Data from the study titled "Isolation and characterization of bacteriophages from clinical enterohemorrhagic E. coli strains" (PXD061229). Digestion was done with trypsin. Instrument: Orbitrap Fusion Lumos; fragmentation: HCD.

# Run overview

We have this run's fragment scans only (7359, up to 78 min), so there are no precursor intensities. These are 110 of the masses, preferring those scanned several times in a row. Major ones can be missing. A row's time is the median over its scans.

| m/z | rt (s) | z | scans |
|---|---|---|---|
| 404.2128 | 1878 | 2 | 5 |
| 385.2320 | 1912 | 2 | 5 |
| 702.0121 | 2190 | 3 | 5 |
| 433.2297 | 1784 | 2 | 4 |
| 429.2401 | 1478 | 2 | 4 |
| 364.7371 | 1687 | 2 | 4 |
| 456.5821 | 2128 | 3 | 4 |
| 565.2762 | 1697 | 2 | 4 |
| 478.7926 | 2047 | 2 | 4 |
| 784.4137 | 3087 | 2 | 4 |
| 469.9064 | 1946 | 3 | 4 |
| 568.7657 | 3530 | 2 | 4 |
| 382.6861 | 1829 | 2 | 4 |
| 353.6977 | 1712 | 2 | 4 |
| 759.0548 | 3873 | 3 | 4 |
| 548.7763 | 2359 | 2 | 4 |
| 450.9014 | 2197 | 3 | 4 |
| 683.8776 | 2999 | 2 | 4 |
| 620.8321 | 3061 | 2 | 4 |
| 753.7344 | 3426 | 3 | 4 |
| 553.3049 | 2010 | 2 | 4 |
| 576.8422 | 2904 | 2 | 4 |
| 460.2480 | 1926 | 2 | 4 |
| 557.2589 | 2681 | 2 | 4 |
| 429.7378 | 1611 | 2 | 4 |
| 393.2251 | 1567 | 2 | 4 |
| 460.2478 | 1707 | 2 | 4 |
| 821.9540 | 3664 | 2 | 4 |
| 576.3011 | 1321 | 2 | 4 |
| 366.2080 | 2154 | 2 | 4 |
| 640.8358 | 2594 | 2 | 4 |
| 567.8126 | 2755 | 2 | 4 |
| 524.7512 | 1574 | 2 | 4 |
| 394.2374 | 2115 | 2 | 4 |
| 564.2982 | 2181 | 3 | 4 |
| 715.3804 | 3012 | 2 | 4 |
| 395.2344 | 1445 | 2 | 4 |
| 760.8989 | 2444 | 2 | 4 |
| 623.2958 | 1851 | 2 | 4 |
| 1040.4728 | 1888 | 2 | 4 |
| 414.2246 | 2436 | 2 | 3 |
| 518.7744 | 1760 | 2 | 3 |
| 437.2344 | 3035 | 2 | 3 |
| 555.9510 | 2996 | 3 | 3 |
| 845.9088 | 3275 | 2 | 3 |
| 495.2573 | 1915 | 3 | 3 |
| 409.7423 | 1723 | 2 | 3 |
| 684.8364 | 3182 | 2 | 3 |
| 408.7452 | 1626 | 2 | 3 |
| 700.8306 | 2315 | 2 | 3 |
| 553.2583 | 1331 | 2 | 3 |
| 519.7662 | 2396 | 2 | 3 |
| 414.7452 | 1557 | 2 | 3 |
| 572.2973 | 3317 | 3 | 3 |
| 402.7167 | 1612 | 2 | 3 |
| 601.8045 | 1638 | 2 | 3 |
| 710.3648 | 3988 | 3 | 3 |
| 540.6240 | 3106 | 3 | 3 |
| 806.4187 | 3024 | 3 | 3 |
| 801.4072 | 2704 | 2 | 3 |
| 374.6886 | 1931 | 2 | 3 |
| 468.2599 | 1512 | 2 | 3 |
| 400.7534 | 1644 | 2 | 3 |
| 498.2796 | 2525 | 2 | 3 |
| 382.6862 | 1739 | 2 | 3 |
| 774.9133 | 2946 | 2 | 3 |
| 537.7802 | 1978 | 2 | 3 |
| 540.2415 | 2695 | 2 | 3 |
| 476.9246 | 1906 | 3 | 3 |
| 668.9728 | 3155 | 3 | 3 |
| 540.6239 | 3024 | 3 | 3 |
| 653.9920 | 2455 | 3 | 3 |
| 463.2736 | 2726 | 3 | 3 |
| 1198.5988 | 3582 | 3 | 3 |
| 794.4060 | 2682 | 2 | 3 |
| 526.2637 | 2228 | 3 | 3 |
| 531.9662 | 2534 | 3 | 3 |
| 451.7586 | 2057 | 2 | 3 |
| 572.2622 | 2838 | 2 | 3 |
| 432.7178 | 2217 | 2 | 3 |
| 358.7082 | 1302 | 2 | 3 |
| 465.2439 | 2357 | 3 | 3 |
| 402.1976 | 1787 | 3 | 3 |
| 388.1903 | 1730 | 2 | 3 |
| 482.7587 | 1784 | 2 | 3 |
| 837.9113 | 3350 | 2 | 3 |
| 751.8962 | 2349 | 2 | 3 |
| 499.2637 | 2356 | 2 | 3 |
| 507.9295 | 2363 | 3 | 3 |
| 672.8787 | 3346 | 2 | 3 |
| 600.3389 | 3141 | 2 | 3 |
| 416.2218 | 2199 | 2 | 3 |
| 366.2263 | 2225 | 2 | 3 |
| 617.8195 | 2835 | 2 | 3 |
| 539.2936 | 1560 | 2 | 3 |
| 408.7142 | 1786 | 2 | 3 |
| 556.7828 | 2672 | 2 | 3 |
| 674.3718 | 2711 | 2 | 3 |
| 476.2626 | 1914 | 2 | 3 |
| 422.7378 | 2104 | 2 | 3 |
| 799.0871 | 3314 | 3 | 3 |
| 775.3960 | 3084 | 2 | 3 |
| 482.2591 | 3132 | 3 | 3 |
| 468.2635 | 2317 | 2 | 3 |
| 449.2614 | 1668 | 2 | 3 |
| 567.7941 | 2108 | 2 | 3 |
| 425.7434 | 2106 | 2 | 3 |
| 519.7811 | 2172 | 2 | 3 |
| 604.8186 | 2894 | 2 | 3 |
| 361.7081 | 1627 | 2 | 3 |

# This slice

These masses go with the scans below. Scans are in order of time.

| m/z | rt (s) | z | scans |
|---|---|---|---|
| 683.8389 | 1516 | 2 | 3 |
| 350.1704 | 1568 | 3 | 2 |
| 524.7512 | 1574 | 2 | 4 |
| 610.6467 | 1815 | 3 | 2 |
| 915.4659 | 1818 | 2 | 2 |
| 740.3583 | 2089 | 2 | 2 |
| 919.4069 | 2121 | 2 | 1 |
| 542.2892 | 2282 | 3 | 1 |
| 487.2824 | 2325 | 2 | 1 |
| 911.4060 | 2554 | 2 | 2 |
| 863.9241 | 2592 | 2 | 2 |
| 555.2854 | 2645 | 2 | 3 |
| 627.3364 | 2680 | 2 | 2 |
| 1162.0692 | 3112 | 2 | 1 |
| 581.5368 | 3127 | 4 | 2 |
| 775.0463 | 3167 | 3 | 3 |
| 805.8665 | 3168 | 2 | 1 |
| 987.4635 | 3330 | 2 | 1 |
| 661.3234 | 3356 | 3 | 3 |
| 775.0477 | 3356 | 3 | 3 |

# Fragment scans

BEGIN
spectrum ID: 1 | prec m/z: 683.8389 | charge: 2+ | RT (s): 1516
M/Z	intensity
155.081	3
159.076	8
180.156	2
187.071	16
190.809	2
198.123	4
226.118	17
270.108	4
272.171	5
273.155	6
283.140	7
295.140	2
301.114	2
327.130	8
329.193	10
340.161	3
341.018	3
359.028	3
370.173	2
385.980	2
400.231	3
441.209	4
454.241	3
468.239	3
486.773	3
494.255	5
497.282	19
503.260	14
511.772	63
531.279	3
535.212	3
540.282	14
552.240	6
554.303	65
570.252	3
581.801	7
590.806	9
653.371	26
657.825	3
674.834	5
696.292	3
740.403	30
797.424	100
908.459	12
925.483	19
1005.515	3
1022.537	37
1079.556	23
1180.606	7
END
Assigned peaks:
y2 +PR 272.171
y3 +G 329.193
y4 +A 400.231
y5 +P 497.282
y6 +G 554.303
y7 +V 653.371
y8 +S 740.403
y9 +G 797.424
y10 +Q 925.483
y11 +P 1022.537
y11²⁺ 511.772
y12 +G 1079.556
y12²⁺ 540.282
y13 +T 1180.606
y13²⁺ 590.806
b2 +GE 187.071
b6 570.252
y10-NH3 908.459
y10-H2O²⁺ 454.241
y11-NH3 1005.515
y11-NH3²⁺ 503.260
y12-H2O²⁺ 531.279
y13-H2O²⁺ 581.801
b3-H2O 270.108
b4-H2O 327.130
b6-H2O 552.240
b8-H2O 696.292
a2 159.076
precursor-H2O²⁺ 674.834
internal GP 155.081
internal PQ-CO 198.123
internal PQ 226.118
internal GPQ 283.140
internal GPQG 340.161
internal PQGS 370.173
Shortlist:
- GETGPQGSVGPAGPR, firm

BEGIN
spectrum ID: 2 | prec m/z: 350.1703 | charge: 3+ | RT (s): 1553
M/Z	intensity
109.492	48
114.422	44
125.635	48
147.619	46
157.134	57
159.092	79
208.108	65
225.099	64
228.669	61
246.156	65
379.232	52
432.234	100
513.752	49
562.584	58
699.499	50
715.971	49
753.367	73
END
Assigned peaks:
y2 +AR 246.156
y3 +W 432.234
y6 +FSS 753.367
y3-NH3²⁺ 208.108
imm(W) 159.092
Shortlist:
- ASHFSSWAR, good

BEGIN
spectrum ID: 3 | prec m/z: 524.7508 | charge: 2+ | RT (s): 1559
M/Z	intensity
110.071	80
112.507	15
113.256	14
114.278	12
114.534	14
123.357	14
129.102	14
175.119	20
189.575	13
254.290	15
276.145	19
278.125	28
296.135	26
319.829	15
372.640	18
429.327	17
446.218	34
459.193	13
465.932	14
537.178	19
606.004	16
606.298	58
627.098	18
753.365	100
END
Assigned peaks:
y1 +R 175.119
y5 606.298
y6 +F 753.365
b3 +ASH 296.135
b3-H2O 278.125
imm(H) 110.071
Shortlist:
- ASHFSSWAR, good

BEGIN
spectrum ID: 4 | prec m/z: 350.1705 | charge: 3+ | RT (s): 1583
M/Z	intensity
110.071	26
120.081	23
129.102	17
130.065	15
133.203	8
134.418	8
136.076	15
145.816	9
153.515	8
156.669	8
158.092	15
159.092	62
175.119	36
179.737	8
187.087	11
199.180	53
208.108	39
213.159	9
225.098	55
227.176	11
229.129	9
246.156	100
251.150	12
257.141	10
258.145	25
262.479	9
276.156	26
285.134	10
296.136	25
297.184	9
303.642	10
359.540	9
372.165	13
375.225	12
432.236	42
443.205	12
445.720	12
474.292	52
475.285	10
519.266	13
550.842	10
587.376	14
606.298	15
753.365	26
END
The same precursor as scan 2. Shared peaks include scan 2's y2, y3 and y6.
Assigned peaks:
y1 +R 175.119
y2 +A 246.156
y3 +W 432.236
y4 +S 519.266
y5 +S 606.298
y6 +F 753.365
y7²⁺ +H 445.720
b3 +ASH 296.136
b4 +F 443.205
y1-NH3 158.092
y2-NH3 229.129
y3-NH3²⁺ 208.108
internal SH 225.098
internal HF-CO 257.141
internal HF 285.134
internal SHF 372.165
imm(H) 110.071
imm(F) 120.081
imm(W) 159.092
Shortlist:
- ASHFSSWAR, firm

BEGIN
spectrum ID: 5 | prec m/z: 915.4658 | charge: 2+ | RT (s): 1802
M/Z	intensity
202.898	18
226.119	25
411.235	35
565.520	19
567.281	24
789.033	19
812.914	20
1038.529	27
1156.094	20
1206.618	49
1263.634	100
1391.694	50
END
Assigned peaks:
y12 1038.529
y14 +PA 1206.618
y15 +G 1263.634
y16 +Q 1391.694
b6 567.281
internal PQ 226.119
Shortlist:
- GPQGVQGPAGPTGATGPAGPR, tentative

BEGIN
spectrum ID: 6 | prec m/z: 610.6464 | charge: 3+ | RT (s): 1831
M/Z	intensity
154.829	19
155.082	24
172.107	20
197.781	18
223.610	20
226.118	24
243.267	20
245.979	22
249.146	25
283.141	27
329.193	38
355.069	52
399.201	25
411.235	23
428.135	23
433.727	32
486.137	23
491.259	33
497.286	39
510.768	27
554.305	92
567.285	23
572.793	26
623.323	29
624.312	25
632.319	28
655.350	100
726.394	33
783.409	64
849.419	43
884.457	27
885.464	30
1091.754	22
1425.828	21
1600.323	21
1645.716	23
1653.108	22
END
Assigned peaks:
y3 +GPR 329.193
y5 +PA 497.286
y5²⁺ 249.146
y6 +G 554.305
y7 +T 655.350
y8 +A 726.394
y9 +G 783.409
y10 +T 884.457
y11²⁺ +P 491.259
y15²⁺ 632.319
b2 +GP 155.082
b3 +Q 283.141
b6 +GVQ 567.285
b7 +G 624.312
b10 +PAG 849.419
y10-H2O²⁺ 433.727
y12-H2O²⁺ 510.768
y15-H2O²⁺ 623.323
internal PQ 226.118
y10 M+1 885.464
Shortlist:
- GPQGVQGPAGPTGATGPAGPR, firm

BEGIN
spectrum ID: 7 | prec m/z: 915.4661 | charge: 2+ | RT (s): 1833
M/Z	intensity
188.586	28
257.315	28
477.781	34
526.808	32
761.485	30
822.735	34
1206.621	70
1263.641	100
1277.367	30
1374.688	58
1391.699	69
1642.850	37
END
Assigned peaks:
y14 1206.621
y15 +G 1263.641
y16 +Q 1391.699
y16-NH3 1374.688
Shortlist:
- GPQGVQGPAGPTGATGPAGPR, tentative

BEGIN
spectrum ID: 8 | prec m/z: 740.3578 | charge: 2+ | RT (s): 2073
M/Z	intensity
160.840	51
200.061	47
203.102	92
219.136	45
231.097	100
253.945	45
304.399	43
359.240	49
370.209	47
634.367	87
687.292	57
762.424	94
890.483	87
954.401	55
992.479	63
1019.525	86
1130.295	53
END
Assigned peaks:
y3 +AIR 359.240
y5 +FQ 634.367
y6 +Q 762.424
y7 +Q 890.483
y8 +E 1019.525
b2 +TE 231.097
a2 203.102
Shortlist:
- TETEEQQFQAIR, firm

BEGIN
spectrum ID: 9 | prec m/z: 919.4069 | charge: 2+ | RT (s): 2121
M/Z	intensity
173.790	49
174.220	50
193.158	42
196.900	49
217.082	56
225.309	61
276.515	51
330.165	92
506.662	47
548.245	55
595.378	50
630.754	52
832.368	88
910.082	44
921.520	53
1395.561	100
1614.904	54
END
Assigned peaks:
y7 832.368
y12 1395.561
b2 +TD 217.082
b3 +L 330.165
Shortlist:
- TDLIVM(+15.99)SDDPNDETEK, good

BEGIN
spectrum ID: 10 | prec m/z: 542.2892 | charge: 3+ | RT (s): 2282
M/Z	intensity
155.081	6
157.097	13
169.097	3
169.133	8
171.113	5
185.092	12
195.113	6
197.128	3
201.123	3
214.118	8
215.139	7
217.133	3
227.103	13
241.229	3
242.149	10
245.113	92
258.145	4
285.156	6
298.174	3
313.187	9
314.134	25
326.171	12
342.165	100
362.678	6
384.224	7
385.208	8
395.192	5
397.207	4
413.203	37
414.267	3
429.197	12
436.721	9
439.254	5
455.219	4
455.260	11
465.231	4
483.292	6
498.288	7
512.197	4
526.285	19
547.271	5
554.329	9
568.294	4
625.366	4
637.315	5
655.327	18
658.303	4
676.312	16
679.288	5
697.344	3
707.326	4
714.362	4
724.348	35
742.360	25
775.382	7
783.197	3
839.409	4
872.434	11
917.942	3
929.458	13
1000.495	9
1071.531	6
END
Assigned peaks:
y5 547.271
y6 +E 676.312
y7 +V 775.382
y8 +P 872.434
y8²⁺ 436.721
y9 +G 929.458
y9²⁺ 465.231
y10 +A 1000.495
y11 +A 1071.531
b3 +AAA 214.118
b4 +A 285.156
b5 +V 384.224
b6 +A 455.260
b7 +V 554.329
b8 +A 625.366
y2-H2O 258.145
y6-H2O 658.303
Shortlist:
- AAAAVAVAAGPVEAAEEK, firm

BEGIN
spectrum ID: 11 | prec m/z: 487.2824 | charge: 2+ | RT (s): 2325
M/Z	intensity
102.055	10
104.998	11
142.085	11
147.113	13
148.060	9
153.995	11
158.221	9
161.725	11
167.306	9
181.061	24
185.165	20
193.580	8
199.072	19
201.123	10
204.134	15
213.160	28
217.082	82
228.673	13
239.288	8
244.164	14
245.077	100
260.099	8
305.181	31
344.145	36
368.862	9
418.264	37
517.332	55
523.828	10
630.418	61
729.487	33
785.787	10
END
Assigned peaks:
y1 +K 147.113
y2 +G 204.134
y3 +T 305.181
y4 +L 418.264
y5 +V 517.332
y6 +I 630.418
y7 +V 729.487
b2 +DE 245.077
b3 +V 344.145
y4-NH3²⁺ 201.123
a2 217.082
internal VI-CO 185.165
internal VI 213.160
imm(E) 102.055
Shortlist:
- DEVIVLTGK, firm

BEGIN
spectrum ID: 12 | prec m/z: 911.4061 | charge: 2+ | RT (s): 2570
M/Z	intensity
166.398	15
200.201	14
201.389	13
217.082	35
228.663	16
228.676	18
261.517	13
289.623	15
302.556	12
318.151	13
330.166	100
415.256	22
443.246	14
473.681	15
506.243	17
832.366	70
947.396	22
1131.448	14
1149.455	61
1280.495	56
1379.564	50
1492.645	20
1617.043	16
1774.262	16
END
Against scan 9, this peptide measures about 16.00 Da lighter. The peaks in common include that scan's b2, b3 and y7. Moved by the same mass: scan 9's y12 to 1379.564.
Assigned peaks:
y4 506.243
y7 +PND 832.366
y8 +D 947.396
y10 +SD 1149.455
y11 +M 1280.495
y12 +V 1379.564
y13 +I 1492.645
b2 +TD 217.082
b3 +L 330.166
b4 +I 443.246
y10-H2O 1131.448
a4 415.256
internal VMS 318.151
Shortlist:
- TDLIVMSDDPNDETEK, firm

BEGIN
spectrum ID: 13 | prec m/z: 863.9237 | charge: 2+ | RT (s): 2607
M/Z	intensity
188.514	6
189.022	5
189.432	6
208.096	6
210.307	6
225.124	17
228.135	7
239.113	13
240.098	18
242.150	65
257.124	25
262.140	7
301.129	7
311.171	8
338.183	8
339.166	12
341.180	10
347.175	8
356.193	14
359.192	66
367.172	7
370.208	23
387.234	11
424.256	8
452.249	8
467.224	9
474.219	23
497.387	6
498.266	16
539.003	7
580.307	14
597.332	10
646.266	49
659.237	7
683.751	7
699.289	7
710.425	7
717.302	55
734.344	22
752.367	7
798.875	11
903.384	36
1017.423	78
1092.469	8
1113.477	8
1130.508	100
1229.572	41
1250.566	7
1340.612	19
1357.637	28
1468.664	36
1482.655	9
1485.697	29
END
Assigned peaks:
y2 +DK 262.140
y3 +P 359.192
y4 +D 474.219
y6 +GD 646.266
y7 +A 717.302
y8 +W 903.384
y9 +N 1017.423
y10 +I 1130.508
y11 +V 1229.572
y12 +Q 1357.637
y13 +Q 1485.697
b2 +LQ 242.150
b3 +Q 370.208
b4 +Q 498.266
b5 +V 597.332
b6 +I 710.425
y3-H2O 341.180
y7-H2O 699.289
y10-NH3 1113.477
y12-NH3 1340.612
y13-NH3 1468.664
y13-H2O²⁺ 734.344
y14-NH3²⁺ 798.875
b2-NH3 225.124
b5-NH3 580.307
internal QV 228.135
internal QQ 257.124
internal NW 301.129
internal QQV 356.193
Shortlist:
- LQQQVINWAGDDPDK, firm

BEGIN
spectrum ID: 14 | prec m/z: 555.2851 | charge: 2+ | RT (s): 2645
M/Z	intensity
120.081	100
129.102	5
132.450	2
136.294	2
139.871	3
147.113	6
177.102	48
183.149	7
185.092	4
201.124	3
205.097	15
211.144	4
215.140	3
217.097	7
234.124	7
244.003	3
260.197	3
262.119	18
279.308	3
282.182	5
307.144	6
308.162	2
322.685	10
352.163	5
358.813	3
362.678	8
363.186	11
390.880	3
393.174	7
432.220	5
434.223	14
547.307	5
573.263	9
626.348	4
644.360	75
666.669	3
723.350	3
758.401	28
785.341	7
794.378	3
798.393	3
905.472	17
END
Assigned peaks:
y1 +K 147.113
y3 +SE 363.186
y4 +A 434.223
y5 +I 547.307
y6 +P 644.360
y6²⁺ 322.685
y7 +N 758.401
y8 +F 905.472
b2 +GF 205.097
b3 +F 352.163
y1-H2O 129.102
y6-H2O 626.348
a2 177.102
internal PI-CO 183.149
internal PI 211.144
internal FN-CO 234.124
internal FN 262.119
internal PIA 282.182
imm(F) 120.081
Shortlist:
- GFFNPIASEK, firm

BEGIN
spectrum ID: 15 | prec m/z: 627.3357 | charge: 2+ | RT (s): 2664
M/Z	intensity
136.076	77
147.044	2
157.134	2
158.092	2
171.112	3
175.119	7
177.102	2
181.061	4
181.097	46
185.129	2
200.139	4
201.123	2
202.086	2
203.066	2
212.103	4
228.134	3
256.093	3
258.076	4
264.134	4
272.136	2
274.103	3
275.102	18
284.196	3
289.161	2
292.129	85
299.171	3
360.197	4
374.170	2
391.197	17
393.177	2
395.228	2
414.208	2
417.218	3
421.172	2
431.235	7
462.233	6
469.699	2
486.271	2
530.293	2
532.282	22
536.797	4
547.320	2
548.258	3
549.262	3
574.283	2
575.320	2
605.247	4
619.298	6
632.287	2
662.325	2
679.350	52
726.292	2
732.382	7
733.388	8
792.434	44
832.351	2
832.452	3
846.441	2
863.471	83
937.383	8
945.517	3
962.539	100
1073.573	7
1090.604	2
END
Assigned peaks:
y1 +R 175.119
y2 +N 289.161
y3 +A 360.197
y4 +A 431.235
y5 +T 532.282
y6 +F 679.350
y7 +L 792.434
y8 +A 863.471
y9 +V 962.539
y10 +Q 1090.604
b2 +YQ 292.129
b3 +V 391.197
b4 +A 462.233
b5 +L 575.320
y1-NH3 158.092
y2-NH3 272.136
y4-NH3 414.208
y6-NH3 662.325
y8-NH3 846.441
y9-NH3 945.517
y10-NH3 1073.573
y10-H2O²⁺ 536.797
b2-NH3 275.102
b3-NH3 374.170
a2 264.134
a5 547.320
internal AL-CO 157.134
internal VA 171.112
internal AL 185.129
internal QV-CO 200.139
internal QV 228.134
internal VAL 284.196
internal QVA 299.171
imm(Y) 136.076
Shortlist:
- YQVALFTAANR, firm

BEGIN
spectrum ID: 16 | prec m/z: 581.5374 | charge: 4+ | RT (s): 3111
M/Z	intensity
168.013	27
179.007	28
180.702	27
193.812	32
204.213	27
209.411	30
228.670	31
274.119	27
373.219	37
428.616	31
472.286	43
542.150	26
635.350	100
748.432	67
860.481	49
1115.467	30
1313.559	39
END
Assigned peaks:
y3 +TPR 373.219
y4 +V 472.286
y5 +Y 635.350
y6 +L 748.432
b12 1313.559
Shortlist:
- LSGDELHGEDPYYVLYVTPR, good

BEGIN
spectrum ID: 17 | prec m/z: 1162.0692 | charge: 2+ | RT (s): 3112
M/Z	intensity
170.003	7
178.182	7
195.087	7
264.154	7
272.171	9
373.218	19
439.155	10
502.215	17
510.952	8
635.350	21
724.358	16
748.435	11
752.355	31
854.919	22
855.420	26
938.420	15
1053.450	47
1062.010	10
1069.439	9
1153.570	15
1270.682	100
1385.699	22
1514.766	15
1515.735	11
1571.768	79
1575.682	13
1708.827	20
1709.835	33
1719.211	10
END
The same neutral mass as scan 16, in a different charge state and at about the same time. The peaks in common include scan 16's y3, y5 and y6.
Assigned peaks:
y2 +PR 272.171
y3 +T 373.218
y5 +YV 635.350
y6 +L 748.435
y10 1270.682
y11 +D 1385.699
y12 +E 1514.766
y13 +G 1571.768
y14 +H 1708.827
y14²⁺ 854.919
y18²⁺ 1062.010
b5 502.215
b7 +LH 752.355
b9 +GE 938.420
b10 +D 1053.450
b14 1575.682
a7 724.358
internal HG 195.087
internal HGED 439.155
y14²⁺ M+1 855.420
y14 M+1 1709.835
Shortlist:
- LSGDELHGEDPYYVLYVTPR, firm

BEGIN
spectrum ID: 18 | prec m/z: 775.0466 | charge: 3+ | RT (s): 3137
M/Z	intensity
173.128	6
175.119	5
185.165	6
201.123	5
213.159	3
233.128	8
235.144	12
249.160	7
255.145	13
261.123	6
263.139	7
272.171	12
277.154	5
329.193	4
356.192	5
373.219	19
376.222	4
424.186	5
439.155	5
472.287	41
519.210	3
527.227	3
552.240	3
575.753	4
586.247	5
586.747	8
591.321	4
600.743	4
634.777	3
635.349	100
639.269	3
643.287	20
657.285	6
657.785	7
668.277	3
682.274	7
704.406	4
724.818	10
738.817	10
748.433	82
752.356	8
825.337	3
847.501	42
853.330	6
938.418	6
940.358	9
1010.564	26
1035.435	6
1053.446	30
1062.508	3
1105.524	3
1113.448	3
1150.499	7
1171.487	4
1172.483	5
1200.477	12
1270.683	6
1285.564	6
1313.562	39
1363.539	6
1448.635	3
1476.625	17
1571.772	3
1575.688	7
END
The same neutral mass as scan 16, at another charge and at about the same time. The peaks in common include that scan's b12, y3, y4, y5 and y6.
Assigned peaks:
y1 +R 175.119
y2 +P 272.171
y3 +T 373.219
y4 +V 472.287
y5 +Y 635.349
y6 +L 748.433
y7 +V 847.501
y8 +Y 1010.564
y10 +PY 1270.683
y13 +GED 1571.772
y19²⁺ 1105.524
b2 +LS 201.123
b7 752.356
b9 +GE 938.418
b10 +D 1053.446
b10²⁺ 527.227
b11 +P 1150.499
b11²⁺ 575.753
b12 +Y 1313.562
b12²⁺ 657.285
b13 +Y 1476.625
b13²⁺ 738.817
b14 +V 1575.688
y2-NH3 255.145
y3-NH3 356.192
b10-H2O 1035.435
a2 173.128
a12 1285.564
a13 1448.635
internal VL-CO 185.165
internal VL 213.159
internal PY-CO 233.128
internal YV-CO 235.144
internal LY-CO 249.160
internal PY 261.123
internal YV 263.139
internal LY 277.154
internal YVL 376.222
internal PYY 424.186
internal HGED 439.155
b12²⁺ M+1 657.785
Shortlist:
- LSGDELHGEDPYYVLYVTPR, firm

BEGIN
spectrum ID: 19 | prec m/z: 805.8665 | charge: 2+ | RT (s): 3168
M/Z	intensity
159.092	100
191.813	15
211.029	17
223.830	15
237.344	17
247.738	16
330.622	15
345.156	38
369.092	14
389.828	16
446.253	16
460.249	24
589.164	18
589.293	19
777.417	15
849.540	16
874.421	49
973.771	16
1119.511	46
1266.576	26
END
Assigned peaks:
y4 460.249
y5 +E 589.293
y8 +GDL 874.421
y10 +NM 1119.511
y11 +F 1266.576
b3 +TGW 345.156
imm(W) 159.092
Shortlist:
- TGWFNMGDLEGQQK, good

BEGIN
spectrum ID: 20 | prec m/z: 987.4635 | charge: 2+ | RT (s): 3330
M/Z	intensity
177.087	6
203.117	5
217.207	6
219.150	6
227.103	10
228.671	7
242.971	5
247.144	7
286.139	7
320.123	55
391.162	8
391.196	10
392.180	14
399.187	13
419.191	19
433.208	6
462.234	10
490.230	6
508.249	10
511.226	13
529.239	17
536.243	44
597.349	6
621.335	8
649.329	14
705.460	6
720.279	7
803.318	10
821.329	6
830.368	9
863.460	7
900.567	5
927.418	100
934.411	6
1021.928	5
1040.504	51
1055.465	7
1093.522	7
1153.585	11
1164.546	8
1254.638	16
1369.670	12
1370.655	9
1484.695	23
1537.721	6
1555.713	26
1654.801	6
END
Assigned peaks:
y3 +PEF 392.180
y4 +H 529.239
y7 +TAE 830.368
y8 +P 927.418
y9 +L 1040.504
y10 +I 1153.585
y11 +T 1254.638
y12 +D 1369.670
y13 +D 1484.695
y14 +A 1555.713
y15 +V 1654.801
b3 +GDF 320.123
b4 +V 419.191
b5 +A 490.230
b7 +DD 720.279
b8 +T 821.329
b9 +I 934.411
y4-H2O 511.226
y14-H2O 1537.721
b8-H2O 803.318
a4 391.196
a5 462.234
internal FV-CO 219.150
internal PE 227.103
internal FV 247.144
internal VAD 286.139
internal PTAE 399.187
internal DFVA 433.208
internal PTAEH 536.243
Shortlist:
- GDFVADDTILPTAEHPEF, firm

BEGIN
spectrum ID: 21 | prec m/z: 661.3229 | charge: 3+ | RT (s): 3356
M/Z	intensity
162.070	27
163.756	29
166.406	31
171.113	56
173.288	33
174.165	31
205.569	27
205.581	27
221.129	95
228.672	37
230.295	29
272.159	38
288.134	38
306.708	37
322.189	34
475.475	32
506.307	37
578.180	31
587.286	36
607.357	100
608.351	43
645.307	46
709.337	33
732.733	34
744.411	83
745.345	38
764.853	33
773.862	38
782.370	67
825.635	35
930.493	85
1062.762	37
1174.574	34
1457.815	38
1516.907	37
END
Assigned peaks:
y2 +FR 322.189
y4 +LA 506.307
y5 +T 607.357
y6 +H 744.411
y7 +W 930.493
y9²⁺ +NE 587.286
y13²⁺ 782.370
b2 +LG 171.113
b3 +T 272.159
y11-H2O²⁺ 709.337
y12-NH3²⁺ 745.345
y13-NH3²⁺ 773.862
Shortlist:
- LGTFGAFDNEWHTLAFR, firm

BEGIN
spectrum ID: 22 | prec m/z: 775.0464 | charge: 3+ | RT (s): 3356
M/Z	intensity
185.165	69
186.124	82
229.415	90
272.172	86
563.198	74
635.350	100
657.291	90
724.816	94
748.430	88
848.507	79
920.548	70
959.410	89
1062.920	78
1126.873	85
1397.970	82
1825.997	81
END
Same precursor as scan 18, but 4 min later. The peaks in common include scan 18's b12²⁺, y2, y5 and y6.
Assigned peaks:
y2 +PR 272.172
y5 +YVT 635.350
y6 +L 748.430
b12²⁺ 657.291
Shortlist:
- LSGDELHGEDPYYVLYVTPR, tentative

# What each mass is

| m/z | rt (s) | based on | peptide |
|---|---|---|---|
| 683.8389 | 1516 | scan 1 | GETGPQGSVGPAGPR |
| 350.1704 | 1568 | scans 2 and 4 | ASHFSSWAR |
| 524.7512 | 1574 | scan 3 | ASHFSSWAR |
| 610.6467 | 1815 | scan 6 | GPQGVQGPAGPTGATGPAGPR |
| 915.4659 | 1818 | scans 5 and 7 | GPQGVQGPAGPTGATGPAGPR (uncertain) |
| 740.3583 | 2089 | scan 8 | TETEEQQFQAIR |
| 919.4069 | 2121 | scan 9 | TDLIVM(+15.99)SDDPNDETEK |
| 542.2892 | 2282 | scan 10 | AAAAVAVAAGPVEAAEEK |
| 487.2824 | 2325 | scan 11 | DEVIVLTGK |
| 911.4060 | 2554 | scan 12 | TDLIVMSDDPNDETEK |
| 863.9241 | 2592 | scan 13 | LQQQVINWAGDDPDK |
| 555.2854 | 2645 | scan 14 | GFFNPIASEK |
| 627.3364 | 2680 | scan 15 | YQVALFTAANR |
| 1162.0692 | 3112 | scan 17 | LSGDELHGEDPYYVLYVTPR |
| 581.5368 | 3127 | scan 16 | LSGDELHGEDPYYVLYVTPR |
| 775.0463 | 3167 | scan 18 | LSGDELHGEDPYYVLYVTPR |
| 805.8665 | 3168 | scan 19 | TGWFNMGDLEGQQK |
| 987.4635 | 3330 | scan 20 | GDFVADDTILPTAEHPEF |
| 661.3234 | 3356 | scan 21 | LGTFGAFDNEWHTLAFR |
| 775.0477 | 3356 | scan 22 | LSGDELHGEDPYYVLYVTPR (uncertain) |